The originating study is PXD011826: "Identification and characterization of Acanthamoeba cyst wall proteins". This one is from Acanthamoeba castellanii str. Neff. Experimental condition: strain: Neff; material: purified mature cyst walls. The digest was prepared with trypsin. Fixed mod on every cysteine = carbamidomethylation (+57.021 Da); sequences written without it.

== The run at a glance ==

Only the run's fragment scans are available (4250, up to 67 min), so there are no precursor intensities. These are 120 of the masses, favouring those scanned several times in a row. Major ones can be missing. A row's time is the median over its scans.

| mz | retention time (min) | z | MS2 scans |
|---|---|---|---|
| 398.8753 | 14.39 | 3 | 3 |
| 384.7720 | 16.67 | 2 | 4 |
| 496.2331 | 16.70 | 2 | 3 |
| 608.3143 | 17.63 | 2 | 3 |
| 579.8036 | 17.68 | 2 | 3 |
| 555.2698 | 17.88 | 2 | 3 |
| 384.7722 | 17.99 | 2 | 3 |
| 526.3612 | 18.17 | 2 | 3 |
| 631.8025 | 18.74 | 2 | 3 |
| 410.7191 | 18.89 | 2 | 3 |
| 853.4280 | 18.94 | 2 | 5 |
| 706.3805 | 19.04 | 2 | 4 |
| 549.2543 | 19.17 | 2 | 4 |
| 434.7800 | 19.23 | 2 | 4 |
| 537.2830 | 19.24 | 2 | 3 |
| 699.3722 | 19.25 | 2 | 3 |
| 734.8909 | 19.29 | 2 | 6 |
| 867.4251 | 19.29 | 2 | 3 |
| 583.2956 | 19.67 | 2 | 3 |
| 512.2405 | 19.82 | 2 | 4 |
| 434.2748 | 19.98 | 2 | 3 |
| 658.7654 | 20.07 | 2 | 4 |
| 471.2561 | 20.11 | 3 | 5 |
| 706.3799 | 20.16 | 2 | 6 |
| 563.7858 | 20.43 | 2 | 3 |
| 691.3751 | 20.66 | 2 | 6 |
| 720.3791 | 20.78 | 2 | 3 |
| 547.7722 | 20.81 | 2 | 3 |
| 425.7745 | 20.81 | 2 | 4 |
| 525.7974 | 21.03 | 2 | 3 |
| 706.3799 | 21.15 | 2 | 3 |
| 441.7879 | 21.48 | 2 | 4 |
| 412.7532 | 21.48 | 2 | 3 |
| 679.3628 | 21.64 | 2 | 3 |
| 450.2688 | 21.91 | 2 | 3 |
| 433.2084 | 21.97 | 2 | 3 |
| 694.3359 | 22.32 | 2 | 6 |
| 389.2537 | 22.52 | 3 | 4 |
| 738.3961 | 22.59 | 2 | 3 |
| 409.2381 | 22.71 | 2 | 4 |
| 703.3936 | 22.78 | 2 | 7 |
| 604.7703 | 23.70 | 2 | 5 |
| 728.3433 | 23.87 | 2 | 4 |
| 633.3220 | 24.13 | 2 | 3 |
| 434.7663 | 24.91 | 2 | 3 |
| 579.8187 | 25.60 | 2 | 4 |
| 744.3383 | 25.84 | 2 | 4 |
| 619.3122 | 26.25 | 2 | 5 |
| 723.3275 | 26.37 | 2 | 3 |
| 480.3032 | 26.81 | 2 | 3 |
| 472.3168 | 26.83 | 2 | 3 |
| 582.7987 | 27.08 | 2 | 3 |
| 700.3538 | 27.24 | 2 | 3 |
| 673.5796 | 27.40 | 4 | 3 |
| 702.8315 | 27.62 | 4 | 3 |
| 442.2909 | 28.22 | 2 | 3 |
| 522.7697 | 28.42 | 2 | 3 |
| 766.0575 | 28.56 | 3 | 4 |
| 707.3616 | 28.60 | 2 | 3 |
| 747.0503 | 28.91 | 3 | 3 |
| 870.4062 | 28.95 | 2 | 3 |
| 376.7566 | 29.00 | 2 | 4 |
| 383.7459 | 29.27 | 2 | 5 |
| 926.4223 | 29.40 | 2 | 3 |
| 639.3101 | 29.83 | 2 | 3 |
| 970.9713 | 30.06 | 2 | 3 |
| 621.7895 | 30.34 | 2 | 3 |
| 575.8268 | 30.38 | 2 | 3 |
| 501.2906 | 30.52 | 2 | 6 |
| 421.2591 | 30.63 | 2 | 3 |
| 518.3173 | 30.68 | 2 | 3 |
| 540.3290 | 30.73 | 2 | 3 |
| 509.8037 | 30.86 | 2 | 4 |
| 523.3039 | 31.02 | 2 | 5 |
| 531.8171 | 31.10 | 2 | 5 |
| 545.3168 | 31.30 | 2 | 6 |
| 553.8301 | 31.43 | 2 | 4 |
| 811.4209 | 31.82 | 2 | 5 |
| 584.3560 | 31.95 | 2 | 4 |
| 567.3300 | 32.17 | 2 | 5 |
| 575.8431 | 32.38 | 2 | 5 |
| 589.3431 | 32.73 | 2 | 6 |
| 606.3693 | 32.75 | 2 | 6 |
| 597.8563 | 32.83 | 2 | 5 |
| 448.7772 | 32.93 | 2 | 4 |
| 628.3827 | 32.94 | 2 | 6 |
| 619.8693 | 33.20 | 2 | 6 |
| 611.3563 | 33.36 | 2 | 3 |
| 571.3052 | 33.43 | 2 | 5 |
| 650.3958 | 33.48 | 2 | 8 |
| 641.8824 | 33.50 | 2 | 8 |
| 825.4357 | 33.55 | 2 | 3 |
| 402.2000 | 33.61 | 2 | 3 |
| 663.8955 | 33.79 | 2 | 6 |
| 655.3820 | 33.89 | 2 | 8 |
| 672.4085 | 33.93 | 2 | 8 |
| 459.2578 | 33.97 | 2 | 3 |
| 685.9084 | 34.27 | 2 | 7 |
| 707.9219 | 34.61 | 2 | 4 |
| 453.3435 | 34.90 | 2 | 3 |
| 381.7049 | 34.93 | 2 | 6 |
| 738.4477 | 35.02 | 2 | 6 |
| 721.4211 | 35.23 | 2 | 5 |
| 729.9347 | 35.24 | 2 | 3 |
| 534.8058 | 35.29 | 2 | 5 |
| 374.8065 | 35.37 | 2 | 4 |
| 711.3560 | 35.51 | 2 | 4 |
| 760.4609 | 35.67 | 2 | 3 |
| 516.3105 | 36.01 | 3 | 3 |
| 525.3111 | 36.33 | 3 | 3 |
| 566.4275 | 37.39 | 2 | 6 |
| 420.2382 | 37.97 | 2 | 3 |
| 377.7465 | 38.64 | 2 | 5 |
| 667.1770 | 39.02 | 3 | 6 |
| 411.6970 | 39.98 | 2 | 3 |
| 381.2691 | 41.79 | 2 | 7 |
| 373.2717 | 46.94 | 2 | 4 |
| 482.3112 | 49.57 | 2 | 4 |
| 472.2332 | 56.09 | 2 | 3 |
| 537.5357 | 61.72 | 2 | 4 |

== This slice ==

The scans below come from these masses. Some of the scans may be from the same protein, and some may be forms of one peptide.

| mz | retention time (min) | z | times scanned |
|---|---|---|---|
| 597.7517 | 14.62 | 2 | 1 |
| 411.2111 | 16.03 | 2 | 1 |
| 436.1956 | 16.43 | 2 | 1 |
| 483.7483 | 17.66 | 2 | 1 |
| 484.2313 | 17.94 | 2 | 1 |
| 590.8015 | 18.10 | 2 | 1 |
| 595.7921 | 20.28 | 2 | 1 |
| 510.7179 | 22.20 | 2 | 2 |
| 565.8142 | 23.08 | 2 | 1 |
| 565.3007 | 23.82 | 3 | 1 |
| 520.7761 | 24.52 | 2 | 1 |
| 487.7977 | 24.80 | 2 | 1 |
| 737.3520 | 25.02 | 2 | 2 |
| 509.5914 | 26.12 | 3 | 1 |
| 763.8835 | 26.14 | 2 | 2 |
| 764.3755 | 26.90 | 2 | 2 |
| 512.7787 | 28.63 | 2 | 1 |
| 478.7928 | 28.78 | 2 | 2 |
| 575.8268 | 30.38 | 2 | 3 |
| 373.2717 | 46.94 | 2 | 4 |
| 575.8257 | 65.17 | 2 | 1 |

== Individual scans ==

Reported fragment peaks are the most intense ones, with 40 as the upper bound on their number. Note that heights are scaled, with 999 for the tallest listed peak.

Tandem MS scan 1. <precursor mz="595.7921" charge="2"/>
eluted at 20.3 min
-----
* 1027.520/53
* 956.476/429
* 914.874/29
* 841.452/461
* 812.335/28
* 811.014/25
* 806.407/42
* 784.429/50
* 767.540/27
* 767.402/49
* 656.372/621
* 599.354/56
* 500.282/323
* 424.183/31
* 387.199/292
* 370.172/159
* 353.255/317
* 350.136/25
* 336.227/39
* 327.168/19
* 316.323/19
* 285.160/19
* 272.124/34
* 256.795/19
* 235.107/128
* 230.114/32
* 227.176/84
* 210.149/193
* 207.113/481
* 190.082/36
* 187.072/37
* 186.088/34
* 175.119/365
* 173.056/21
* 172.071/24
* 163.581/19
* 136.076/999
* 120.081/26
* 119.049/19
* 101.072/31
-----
Candidates, best first:
* YADGQGVLPDR - very high
Assigned peaks: 101.07 is imm Q, 136.08 is imm Y, 173.06 is int. DG, 175.12 is y1, 186.09 is int. GQ, 187.07 is int. AD, 207.11 is a2, 235.11 is b2, 350.14 is b3, 370.17 is y3-NH3, 387.20 is y3, 500.28 is y4, 599.35 is y5, 656.37 is y6, 767.40 is y7-NH3, 784.43 is y7, 841.45 is y8, 956.48 is y9, 1027.52 is y10

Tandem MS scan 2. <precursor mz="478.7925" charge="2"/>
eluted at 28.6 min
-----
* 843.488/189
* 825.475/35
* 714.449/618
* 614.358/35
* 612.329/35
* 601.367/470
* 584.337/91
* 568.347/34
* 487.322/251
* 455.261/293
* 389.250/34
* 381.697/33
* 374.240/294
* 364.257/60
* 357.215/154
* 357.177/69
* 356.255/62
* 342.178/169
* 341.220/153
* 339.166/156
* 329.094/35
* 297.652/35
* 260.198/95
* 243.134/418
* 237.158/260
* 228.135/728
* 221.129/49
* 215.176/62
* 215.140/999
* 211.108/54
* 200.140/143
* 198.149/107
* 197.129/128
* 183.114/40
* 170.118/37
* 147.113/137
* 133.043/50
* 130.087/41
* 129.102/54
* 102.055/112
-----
Candidates, best first:
* LEININIK - low
* LEINLNIK - low
Assigned peaks, assuming the first: 102.06 is imm E, 129.10 is y1-H2O, 130.09 is y1-NH3, 147.11 is y1, 200.14 is int. IN-CO, 215.14 is a2, 228.14 is int. IN, 243.13 is b2, 260.20 is y2, 339.17 is int. EIN-H2O, 341.22 is int. INI, 342.18 is int. NIN, 357.18 is int. EIN, 357.22 is y3-NH3, 374.24 is y3, 455.26 is int. ININ, 487.32 is y4, 584.34 is y5-NH3, 601.37 is y5, 714.45 is y6, 825.48 is y7-H2O, 843.49 is y7

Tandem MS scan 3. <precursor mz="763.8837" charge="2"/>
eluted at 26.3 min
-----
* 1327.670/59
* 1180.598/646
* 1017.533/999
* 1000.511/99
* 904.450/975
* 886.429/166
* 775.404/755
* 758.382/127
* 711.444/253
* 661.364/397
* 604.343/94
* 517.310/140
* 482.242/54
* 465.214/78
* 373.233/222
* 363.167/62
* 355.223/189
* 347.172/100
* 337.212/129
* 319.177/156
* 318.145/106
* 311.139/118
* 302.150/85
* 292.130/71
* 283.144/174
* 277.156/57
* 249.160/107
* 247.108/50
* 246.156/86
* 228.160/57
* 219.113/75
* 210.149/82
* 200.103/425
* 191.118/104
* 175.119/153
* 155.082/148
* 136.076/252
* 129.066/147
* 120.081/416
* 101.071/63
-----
Candidates, best first:
* GAAFYLENGSGTIAR - very high
Assigned peaks: 101.07 is a2, 120.08 is imm F, 129.07 is b2, 136.08 is imm Y, 175.12 is y1, 191.12 is int. AF-CO, 200.10 is b3, 219.11 is int. AF, 246.16 is y2, 249.16 is int. YL-CO, 277.16 is int. YL, 283.14 is int. FY-CO, 311.14 is int. FY, 319.18 is a4, 347.17 is b4, 517.31 is y5, 604.34 is y6, 661.36 is y7, 758.38 is y8-NH3, 775.40 is y8, 904.45 is y9, 1000.51 is y10-NH3, 1017.53 is y10, 1180.60 is y11, 1327.67 is y12

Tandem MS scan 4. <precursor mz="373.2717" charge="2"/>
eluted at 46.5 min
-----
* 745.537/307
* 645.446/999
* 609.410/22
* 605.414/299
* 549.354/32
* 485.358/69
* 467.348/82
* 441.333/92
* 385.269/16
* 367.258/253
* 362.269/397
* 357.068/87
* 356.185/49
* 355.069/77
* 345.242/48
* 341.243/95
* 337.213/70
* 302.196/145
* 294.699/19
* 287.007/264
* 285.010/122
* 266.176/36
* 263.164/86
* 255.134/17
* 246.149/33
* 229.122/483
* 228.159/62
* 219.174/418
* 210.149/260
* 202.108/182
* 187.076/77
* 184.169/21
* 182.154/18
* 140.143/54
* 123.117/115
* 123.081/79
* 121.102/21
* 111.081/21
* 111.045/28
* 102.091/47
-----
Candidates, best first: unassigned

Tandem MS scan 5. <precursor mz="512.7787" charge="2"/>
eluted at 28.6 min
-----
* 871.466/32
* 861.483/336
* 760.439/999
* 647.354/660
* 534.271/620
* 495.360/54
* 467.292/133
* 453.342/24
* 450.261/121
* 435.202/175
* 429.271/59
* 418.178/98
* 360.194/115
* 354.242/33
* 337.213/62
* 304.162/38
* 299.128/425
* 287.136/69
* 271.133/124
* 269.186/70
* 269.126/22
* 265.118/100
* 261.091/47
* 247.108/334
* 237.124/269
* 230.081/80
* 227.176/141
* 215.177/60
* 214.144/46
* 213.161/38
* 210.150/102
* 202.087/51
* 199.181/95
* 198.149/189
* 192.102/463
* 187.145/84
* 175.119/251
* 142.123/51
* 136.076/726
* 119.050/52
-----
Candidates, best first:
* YTLLVMER - very high
Assigned peaks: 136.08 is imm Y, 175.12 is y1, 199.18 is int. LL-CO, 213.16 is int. LV, 227.18 is int. LL, 237.12 is a2, 247.11 is b2-H2O, 261.09 is int. ME, 265.12 is b2, 287.14 is y2-NH3, 304.16 is y2, 360.19 is b3-H2O, 418.18 is y3-NH3, 435.20 is y3, 534.27 is y4, 647.35 is y5, 760.44 is y6, 861.48 is y7

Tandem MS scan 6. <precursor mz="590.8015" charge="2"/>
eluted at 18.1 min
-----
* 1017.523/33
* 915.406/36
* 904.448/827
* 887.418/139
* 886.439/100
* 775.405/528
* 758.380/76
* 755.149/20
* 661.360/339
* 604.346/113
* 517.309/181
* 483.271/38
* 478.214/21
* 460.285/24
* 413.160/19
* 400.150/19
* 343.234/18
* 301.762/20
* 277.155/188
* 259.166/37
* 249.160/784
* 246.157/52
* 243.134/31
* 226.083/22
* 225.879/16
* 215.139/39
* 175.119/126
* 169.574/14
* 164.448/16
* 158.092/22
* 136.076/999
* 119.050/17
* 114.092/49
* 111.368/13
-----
Against scan 3, the neutral mass is about 346.16 Da lighter. The peaks in common include scan 3's y1, y2, y5, y6, y7, y8, y9 and y10.
Candidates, best first:
* YLENGSGTIAR - very high
Assigned peaks: 136.08 is imm Y, 158.09 is y1-NH3, 175.12 is y1, 215.14 is int. TI, 243.13 is int. LE, 246.16 is y2, 249.16 is a2, 277.16 is b2, 460.29 is y4, 517.31 is y5, 604.35 is y6, 661.36 is y7, 758.38 is y8-NH3, 775.41 is y8, 886.44 is y9-H2O, 887.42 is y9-NH3, 904.45 is y9, 1017.52 is y10

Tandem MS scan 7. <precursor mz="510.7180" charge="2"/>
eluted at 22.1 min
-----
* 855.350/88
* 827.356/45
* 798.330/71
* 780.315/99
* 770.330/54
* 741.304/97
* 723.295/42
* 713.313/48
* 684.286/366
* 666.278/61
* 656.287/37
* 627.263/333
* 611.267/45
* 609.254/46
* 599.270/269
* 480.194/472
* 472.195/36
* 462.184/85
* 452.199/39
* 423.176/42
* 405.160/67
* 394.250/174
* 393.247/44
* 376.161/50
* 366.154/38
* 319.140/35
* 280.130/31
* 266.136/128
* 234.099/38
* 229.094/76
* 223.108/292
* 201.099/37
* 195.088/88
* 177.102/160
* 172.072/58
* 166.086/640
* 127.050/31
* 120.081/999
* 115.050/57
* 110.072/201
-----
Candidates, best first: unknown

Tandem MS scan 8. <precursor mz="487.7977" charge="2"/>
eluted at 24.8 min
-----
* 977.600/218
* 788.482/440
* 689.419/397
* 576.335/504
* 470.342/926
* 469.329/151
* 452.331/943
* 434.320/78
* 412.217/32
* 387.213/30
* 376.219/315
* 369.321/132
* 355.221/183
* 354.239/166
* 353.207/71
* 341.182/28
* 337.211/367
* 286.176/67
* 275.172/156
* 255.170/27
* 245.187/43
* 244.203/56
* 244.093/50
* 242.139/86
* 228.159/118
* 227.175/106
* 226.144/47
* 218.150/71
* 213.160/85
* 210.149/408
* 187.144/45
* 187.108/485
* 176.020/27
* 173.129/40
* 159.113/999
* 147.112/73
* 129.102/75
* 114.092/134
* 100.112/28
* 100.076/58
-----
Candidates, best first:
* SVVLSITGAK - very high
Assigned peaks: 129.10 is y1-H2O, 147.11 is y1, 159.11 is a2, 187.11 is b2, 213.16 is int. VL, 218.15 is y2, 275.17 is y3, 286.18 is b3, 376.22 is y4, 576.34 is y6, 689.42 is y7, 788.48 is y8

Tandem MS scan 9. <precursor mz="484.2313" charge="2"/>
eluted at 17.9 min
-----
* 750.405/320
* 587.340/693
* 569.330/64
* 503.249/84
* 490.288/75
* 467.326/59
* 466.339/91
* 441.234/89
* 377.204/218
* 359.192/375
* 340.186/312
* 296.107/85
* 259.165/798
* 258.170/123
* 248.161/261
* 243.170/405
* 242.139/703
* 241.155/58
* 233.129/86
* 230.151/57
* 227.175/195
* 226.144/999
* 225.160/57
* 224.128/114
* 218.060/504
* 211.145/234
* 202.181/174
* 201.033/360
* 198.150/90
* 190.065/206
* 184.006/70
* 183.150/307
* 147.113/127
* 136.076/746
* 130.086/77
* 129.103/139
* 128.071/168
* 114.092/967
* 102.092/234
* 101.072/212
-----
Candidates, best first: unknown

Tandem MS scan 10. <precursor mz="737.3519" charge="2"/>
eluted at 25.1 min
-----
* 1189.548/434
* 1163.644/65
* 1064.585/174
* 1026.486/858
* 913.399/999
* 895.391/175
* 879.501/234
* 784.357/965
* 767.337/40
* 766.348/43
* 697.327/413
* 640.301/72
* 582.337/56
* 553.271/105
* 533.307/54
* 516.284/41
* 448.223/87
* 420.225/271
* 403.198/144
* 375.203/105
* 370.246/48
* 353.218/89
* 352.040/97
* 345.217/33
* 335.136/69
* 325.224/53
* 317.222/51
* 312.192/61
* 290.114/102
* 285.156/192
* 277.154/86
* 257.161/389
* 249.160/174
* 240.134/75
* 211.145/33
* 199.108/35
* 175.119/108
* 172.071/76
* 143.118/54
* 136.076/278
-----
Candidates, best first:
* GGGLYLESGSGSSFR - moderate
Assigned peaks: 136.08 is imm Y, 172.07 is b3, 175.12 is y1, 249.16 is int. LY-CO, 257.16 is a4, 277.15 is int. LY, 285.16 is b4, 420.23 is a5, 448.22 is b5, 553.27 is y5, 640.30 is y6, 697.33 is y7, 766.35 is y8-H2O, 767.34 is y8-NH3, 784.36 is y8, 895.39 is y9-H2O, 913.40 is y9, 1026.49 is y10, 1189.55 is y11

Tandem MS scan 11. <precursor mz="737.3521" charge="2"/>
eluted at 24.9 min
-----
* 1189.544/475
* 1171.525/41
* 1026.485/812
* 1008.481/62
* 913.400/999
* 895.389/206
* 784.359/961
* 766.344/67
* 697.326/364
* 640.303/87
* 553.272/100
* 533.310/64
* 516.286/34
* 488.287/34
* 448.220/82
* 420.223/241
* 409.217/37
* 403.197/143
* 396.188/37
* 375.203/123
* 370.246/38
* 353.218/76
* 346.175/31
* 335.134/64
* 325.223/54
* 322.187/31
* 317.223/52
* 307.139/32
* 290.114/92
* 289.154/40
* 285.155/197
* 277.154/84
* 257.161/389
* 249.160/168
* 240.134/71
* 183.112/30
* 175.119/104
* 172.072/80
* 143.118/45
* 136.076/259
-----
Candidates, best first:
* GGGLYLESGSGSSFR - moderate
Assigned peaks: 136.08 is imm Y, 172.07 is b3, 175.12 is y1, 249.16 is int. LY-CO, 257.16 is a4, 277.15 is int. LY, 285.16 is b4, 322.19 is y2, 409.22 is y3, 420.22 is a5, 448.22 is b5, 553.27 is y5, 640.30 is y6, 697.33 is y7, 766.34 is y8-H2O, 784.36 is y8, 895.39 is y9-H2O, 913.40 is y9, 1008.48 is y10-H2O, 1026.49 is y10, 1189.54 is y11

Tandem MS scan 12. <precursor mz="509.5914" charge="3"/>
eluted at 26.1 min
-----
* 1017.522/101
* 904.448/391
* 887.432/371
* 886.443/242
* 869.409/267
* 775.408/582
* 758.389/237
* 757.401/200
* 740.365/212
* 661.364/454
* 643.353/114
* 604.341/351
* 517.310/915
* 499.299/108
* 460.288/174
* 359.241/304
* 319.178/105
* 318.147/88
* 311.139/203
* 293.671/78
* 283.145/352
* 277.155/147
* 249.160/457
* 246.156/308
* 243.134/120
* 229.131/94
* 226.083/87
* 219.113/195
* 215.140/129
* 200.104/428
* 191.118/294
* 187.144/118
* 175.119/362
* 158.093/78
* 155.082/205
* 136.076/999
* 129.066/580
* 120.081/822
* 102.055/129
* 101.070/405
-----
The same neutral mass as scan 3, in a different charge state and at about the same time. The peaks in common include scan 3's b3, y1, y2, y5, y6, y7, y8 and y9.
Candidates, best first:
* GAAFYLENGSGTIAR - very high
Assigned peaks: 101.07 is a2, 102.06 is imm E, 120.08 is imm F, 129.07 is b2, 136.08 is imm Y, 158.09 is y1-NH3, 175.12 is y1, 187.14 is int. TI-CO, 191.12 is int. AF-CO, 200.10 is b3, 215.14 is int. TI, 219.11 is int. AF, 229.13 is y2-NH3, 243.13 is int. LE, 246.16 is y2, 249.16 is int. YL-CO, 277.16 is int. YL, 283.15 is int. FY-CO, 293.67 is y6-H2O 2+, 311.14 is int. FY, 359.24 is y3, 460.29 is y4, 499.30 is y5-H2O, 517.31 is y5, 604.34 is y6, 643.35 is y7-H2O, 661.36 is y7, 757.40 is y8-H2O, 775.41 is y8, 886.44 is y9-H2O, 904.45 is y9

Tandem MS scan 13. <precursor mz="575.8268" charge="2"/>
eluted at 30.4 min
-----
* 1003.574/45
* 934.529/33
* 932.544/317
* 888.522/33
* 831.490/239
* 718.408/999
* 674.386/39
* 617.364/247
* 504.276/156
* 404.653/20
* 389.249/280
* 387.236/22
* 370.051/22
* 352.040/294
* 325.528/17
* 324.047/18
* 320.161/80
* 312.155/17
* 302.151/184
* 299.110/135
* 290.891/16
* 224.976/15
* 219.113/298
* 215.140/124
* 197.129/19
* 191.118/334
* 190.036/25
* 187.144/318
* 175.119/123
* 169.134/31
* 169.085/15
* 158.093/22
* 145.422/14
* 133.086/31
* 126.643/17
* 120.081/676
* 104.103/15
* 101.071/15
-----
Candidates, best first:
* FATITLDTLR - very high
Assigned peaks: 120.08 is imm F, 158.09 is y1-NH3, 175.12 is y1, 187.14 is int. TI-CO, 191.12 is a2, 197.13 is int. TI-H2O, 215.14 is int. TI, 219.11 is b2, 302.15 is b3-H2O, 320.16 is b3, 389.25 is y3, 504.28 is y4, 617.36 is y5, 718.41 is y6, 831.49 is y7, 932.54 is y8, 1003.57 is y9

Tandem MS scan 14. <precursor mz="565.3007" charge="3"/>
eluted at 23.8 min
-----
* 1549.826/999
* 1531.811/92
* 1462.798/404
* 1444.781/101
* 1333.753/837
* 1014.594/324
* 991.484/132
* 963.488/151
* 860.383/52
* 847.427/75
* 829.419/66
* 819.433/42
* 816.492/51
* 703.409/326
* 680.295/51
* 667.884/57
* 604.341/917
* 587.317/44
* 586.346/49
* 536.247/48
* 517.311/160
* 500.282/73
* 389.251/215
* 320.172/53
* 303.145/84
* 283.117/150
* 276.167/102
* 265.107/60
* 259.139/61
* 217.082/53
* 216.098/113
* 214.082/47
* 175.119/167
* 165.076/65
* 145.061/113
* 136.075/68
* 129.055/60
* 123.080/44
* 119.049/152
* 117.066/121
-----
Candidates, best first:
* GSSEYRPTLVSQITR - very high
Assigned peaks: 117.07 is a2, 136.08 is imm Y, 145.06 is b2, 175.12 is y1, 214.08 is b3-H2O, 216.10 is int. SQ, 217.08 is int. SE, 259.14 is y2-NH3, 276.17 is y2, 320.17 is int. YR, 389.25 is y3, 500.28 is y4-NH3, 517.31 is y4, 536.25 is int. SEYR, 587.32 is y5-NH3, 604.34 is y5, 680.30 is b6, 703.41 is y6, 816.49 is y7, 860.38 is b8-H2O, 963.49 is a9, 991.48 is b9, 1014.59 is y9, 1333.75 is y11, 1444.78 is y12-H2O, 1462.80 is y12, 1531.81 is y13-H2O, 1549.83 is y13

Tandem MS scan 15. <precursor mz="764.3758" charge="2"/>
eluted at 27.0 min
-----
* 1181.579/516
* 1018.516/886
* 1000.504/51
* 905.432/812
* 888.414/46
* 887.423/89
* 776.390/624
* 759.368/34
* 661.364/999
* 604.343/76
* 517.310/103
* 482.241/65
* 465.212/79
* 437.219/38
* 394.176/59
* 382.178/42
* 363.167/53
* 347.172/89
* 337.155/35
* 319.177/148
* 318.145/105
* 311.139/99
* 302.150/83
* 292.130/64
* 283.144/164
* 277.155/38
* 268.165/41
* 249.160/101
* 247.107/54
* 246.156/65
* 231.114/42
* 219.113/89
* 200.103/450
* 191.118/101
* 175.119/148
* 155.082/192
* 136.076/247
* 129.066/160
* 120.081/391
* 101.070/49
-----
Compared with scan 3, the neutral mass is about 0.98 Da heavier. Recurring here: that scan's b2, b3, b4, y1, y2, y5, y6 and y7. Shifted by that mass: scan 3's y8 to 776.39, y9 to 905.43, y10 to 1018.52, y11 to 1181.58.
Candidates, best first:
* GAAFYLEN(deam)GSGTIAR - very high
Assigned peaks: 101.07 is a2, 120.08 is imm F, 129.07 is b2, 136.08 is imm Y, 175.12 is y1, 191.12 is int. AF-CO, 200.10 is b3, 219.11 is int. AF, 246.16 is y2, 249.16 is int. YL-CO, 277.16 is int. YL, 283.14 is int. FY-CO, 311.14 is int. FY, 319.18 is a4, 347.17 is b4, 382.18 is int. AFY, 517.31 is y5, 604.34 is y6, 661.36 is y7, 759.37 is y8-NH3, 776.39 is y8, 887.42 is y9-H2O, 888.41 is y9-NH3, 905.43 is y9, 1000.50 is y10-H2O, 1018.52 is y10, 1181.58 is y11

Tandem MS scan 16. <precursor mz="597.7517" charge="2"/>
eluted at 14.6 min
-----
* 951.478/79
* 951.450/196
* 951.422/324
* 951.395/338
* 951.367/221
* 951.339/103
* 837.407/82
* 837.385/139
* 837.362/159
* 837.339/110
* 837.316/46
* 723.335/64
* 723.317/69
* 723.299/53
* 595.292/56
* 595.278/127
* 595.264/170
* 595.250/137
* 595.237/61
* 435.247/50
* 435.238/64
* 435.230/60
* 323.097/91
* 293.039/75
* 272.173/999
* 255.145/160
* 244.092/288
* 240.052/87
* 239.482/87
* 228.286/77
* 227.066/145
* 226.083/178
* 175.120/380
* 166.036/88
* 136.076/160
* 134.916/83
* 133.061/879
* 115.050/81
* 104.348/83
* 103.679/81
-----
Candidates, best first:
* DQNNQCYPR - very high
Assigned peaks: 136.08 is imm Y, 175.12 is y1, 226.08 is b2-H2O, 227.07 is b2-NH3, 244.09 is b2, 255.15 is y2-NH3, 272.17 is y2, 435.24 is y3, 595.26 is y4, 723.32 is y5, 837.36 is y6, 951.42 is y7

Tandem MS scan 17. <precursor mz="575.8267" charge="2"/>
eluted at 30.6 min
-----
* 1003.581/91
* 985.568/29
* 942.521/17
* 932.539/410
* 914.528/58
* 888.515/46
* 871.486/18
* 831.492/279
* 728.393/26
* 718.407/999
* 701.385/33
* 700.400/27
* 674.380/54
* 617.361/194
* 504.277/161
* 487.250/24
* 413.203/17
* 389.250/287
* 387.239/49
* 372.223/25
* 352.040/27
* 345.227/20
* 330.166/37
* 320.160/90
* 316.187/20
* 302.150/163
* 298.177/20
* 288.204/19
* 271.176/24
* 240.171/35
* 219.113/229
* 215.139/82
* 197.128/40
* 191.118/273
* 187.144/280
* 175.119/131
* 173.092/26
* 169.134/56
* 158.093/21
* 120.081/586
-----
The same precursor as scan 13 and at about the same time. Shared peaks include scan 13's y1, y3, y4, y5, y6, y7, y8 and y9.
Candidates, best first:
* FATITLDTLR - very high
Assigned peaks: 120.08 is imm F, 158.09 is y1-NH3, 173.09 is int. AT, 175.12 is y1, 187.14 is int. TI-CO, 191.12 is a2, 197.13 is int. TI-H2O, 215.14 is int. TI, 219.11 is b2, 271.18 is y2-NH3, 288.20 is y2, 298.18 is int. TIT-H2O, 302.15 is b3-H2O, 316.19 is int. TIT, 320.16 is b3, 330.17 is int. TLD, 372.22 is y3-NH3, 389.25 is y3, 487.25 is y4-NH3, 504.28 is y4, 617.36 is y5, 700.40 is y6-H2O, 701.39 is y6-NH3, 718.41 is y6, 831.49 is y7, 914.53 is y8-H2O, 932.54 is y8, 985.57 is y9-H2O, 1003.58 is y9

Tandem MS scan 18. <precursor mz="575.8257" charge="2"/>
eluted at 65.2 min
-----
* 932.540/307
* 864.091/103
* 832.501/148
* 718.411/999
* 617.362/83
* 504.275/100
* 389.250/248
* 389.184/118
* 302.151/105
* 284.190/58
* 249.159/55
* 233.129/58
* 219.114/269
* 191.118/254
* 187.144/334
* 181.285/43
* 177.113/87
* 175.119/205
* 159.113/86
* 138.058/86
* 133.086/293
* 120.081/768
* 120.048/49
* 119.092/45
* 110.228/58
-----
The same precursor as scan 17, but 35 min later. Shared peaks include that scan's b2, y1, y3, y4, y5, y6 and y8.
Candidates, best first:
* FATITLDTLR - high
Assigned peaks: 120.08 is imm F, 175.12 is y1, 191.12 is a2, 219.11 is b2, 302.15 is b3-H2O, 389.25 is y3, 504.28 is y4, 617.36 is y5, 718.41 is y6, 932.54 is y8

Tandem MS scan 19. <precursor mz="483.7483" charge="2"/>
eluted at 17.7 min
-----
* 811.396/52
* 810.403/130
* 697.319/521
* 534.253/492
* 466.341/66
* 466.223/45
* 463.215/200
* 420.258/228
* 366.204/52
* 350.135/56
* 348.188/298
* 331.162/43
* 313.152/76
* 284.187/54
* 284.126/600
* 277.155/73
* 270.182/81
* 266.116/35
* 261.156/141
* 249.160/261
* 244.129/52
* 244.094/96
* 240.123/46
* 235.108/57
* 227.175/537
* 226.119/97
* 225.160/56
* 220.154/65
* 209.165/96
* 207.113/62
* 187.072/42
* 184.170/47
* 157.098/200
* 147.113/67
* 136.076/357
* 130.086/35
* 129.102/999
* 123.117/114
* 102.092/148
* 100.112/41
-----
Candidates, best first:
* GVLYADSNK - very high
Assigned peaks: 129.10 is a2, 130.09 is y1-NH3, 136.08 is imm Y, 147.11 is y1, 157.10 is b2, 187.07 is int. AD, 207.11 is int. YA-CO, 235.11 is int. YA, 244.13 is y2-NH3, 249.16 is int. LY-CO, 261.16 is y2, 270.18 is b3, 277.16 is int. LY, 331.16 is y3-NH3, 348.19 is y3, 350.14 is int. YAD, 463.22 is y4, 534.25 is y5, 697.32 is y6, 810.40 is y7

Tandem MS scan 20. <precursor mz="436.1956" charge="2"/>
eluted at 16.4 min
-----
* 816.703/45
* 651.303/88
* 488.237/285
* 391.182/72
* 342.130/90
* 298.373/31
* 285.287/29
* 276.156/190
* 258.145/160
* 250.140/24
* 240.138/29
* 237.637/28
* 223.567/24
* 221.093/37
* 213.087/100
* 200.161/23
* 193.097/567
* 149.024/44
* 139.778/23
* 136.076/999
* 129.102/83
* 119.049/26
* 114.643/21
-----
Candidates, best first:
* GYYPDEK - moderate
Assigned peaks: 129.10 is y1-H2O, 136.08 is imm Y, 193.10 is a2, 213.09 is int. PD, 221.09 is b2, 258.15 is y2-H2O, 276.16 is y2, 342.13 is int. PDE, 391.18 is y3, 488.24 is y4, 651.30 is y5

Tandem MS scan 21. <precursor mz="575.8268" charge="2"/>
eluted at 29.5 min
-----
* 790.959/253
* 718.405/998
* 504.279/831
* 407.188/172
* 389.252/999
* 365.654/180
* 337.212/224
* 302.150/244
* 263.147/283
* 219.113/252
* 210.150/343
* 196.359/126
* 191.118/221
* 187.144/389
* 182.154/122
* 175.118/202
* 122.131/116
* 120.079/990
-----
The same precursor as scan 13. Shared peaks include scan 13's b2, y1, y3, y4 and y6.
Candidates, best first:
* FATITLDTLR - high
Assigned peaks: 120.08 is imm F, 175.12 is y1, 191.12 is a2, 219.11 is b2, 302.15 is b3-H2O, 389.25 is y3, 504.28 is y4, 718.41 is y6

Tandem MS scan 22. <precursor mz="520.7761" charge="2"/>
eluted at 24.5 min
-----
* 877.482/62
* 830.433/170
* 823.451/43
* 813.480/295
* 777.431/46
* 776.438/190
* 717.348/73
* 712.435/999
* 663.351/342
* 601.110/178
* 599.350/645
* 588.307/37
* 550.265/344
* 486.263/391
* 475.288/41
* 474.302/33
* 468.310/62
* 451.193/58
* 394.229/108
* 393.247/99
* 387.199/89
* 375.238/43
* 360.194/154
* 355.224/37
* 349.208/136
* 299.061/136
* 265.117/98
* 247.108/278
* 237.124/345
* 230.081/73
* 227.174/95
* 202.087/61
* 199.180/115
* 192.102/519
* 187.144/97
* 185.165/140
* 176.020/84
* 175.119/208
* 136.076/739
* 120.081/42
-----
Relative to scan 5, this peptide measures about 15.99 Da heavier. Shared peaks include that scan's b2 and y1. Moved by the same mass: scan 5's y3 to 451.19, y4 to 550.27, y5 to 663.35, y6 to 776.44, y7 to 877.48.
Candidates, best first:
* YTLLVM(ox)ER - very high
Assigned peaks: 136.08 is imm Y, 175.12 is y1, 237.12 is a2, 247.11 is b2-H2O, 265.12 is b2, 360.19 is b3-H2O, 387.20 is y3-CH4SO, 451.19 is y3, 486.26 is y4-CH4SO, 550.27 is y4, 599.35 is y5-CH4SO, 663.35 is y5, 712.44 is y6-CH4SO, 776.44 is y6, 813.48 is y7-CH4SO, 877.48 is y7

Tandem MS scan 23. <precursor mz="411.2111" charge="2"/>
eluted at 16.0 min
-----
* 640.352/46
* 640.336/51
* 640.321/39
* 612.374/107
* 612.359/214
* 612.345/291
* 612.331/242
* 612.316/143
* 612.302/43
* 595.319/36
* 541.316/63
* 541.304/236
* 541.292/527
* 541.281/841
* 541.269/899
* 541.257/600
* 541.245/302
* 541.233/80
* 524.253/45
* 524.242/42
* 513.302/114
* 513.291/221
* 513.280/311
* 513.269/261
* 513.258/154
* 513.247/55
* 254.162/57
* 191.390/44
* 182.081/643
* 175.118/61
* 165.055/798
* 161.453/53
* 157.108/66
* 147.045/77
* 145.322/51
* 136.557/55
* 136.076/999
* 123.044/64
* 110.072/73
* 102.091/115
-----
Candidates, best first:
* RPTGEVY - moderate
Assigned peaks: 136.08 is imm Y, 182.08 is y1, 254.16 is b2, 513.28 is a5, 524.24 is b5-NH3, 541.27 is b5, 612.35 is a6, 640.34 is b6

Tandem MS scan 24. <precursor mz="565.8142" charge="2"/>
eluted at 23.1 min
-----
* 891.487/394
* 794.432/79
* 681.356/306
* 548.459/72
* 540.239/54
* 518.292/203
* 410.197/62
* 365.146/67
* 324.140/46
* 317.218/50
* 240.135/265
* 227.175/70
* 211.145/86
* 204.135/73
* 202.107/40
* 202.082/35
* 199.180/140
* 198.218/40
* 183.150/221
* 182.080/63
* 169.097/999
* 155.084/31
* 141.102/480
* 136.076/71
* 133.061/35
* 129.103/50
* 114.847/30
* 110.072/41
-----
Candidates, best first:
* PAAPLYSNLGK - very high
Assigned peaks: 129.10 is y1-H2O, 136.08 is imm Y, 141.10 is a2, 169.10 is b2, 183.15 is int. PL-CO, 202.08 is int. SN, 204.14 is y2, 211.15 is int. PL, 240.14 is b3, 317.22 is y3, 365.15 is int. YSN, 518.29 is y5, 681.36 is y6, 794.43 is y7, 891.49 is y8

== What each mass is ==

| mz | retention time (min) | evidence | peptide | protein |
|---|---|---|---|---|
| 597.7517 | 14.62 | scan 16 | DQNNQCYPR | IgA-specific serine endopeptidase (L8GSH0) |
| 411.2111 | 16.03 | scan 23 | RPTGEVY (uncertain) | AHSG of Bos taurus, a contaminant, if the peptide is right |
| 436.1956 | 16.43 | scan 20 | GYYPDEK (uncertain) | Uncharacterized protein (L8GJH8), if the peptide is right |
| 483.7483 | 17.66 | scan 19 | GVLYADSNK | Uncharacterized protein (L8GRT8) |
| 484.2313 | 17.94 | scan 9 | not assigned | - |
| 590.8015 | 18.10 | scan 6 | YLENGSGTIAR | Polymorphic outer membrane protein (L8HCK8) |
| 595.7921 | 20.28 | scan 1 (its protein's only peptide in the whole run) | YADGQGVLPDR | Uncharacterized protein (L8GDK8) (rests on one peptide) |
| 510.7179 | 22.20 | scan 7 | not assigned | - |
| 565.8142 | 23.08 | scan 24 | PAAPLYSNLGK | Eukaryotic porin protein (L8GMR7) |
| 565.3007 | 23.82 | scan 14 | GSSEYRPTLVSQITR | Cell wall anchor domain containing protein (L8GUW8) |
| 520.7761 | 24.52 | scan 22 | YTLLVM(ox)ER | Cell wall anchor domain containing protein (L8GUW8) |
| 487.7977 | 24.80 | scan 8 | SVVLSITGAK | Carbohydrate binding domain cbm49 protein (L8GWP4) |
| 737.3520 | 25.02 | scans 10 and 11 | GGGLYLESGSGSSFR (uncertain) | - |
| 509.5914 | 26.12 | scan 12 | GAAFYLENGSGTIAR | Polymorphic outer membrane protein (L8HCK8) |
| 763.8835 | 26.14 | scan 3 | GAAFYLENGSGTIAR | Polymorphic outer membrane protein (L8HCK8) |
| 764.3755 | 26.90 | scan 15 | GAAFYLEN(deam)GSGTIAR | Polymorphic outer membrane protein (L8HCK8) |
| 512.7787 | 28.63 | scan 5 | YTLLVMER | Cell wall anchor domain containing protein (L8GUW8) |
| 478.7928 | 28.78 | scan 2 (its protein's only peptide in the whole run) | LEININIK (I or L uncertain) | Uncharacterized protein (L8GZX2) (rests on one peptide) |
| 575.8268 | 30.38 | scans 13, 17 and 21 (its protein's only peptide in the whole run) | FATITLDTLR | NHL repeatcontaining protein (L8GLW2) (rests on one peptide) |
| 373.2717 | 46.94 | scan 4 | not assigned | - |
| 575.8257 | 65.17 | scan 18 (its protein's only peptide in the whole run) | FATITLDTLR | NHL repeatcontaining protein (L8GLW2) (rests on one peptide) |

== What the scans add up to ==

- Scans 3, 6, 12 and 15: 2 peptides of Polymorphic outer membrane protein (ACA1_068630, L8HCK8). These scans cover residues 159-173 of its 242 residues.
- Scans 5, 14 and 22: 2 peptides of Cell wall anchor domain containing protein (ACA1_090200, L8GUW8). These scans cover residues 186-193 and 219-233 of its 254 residues.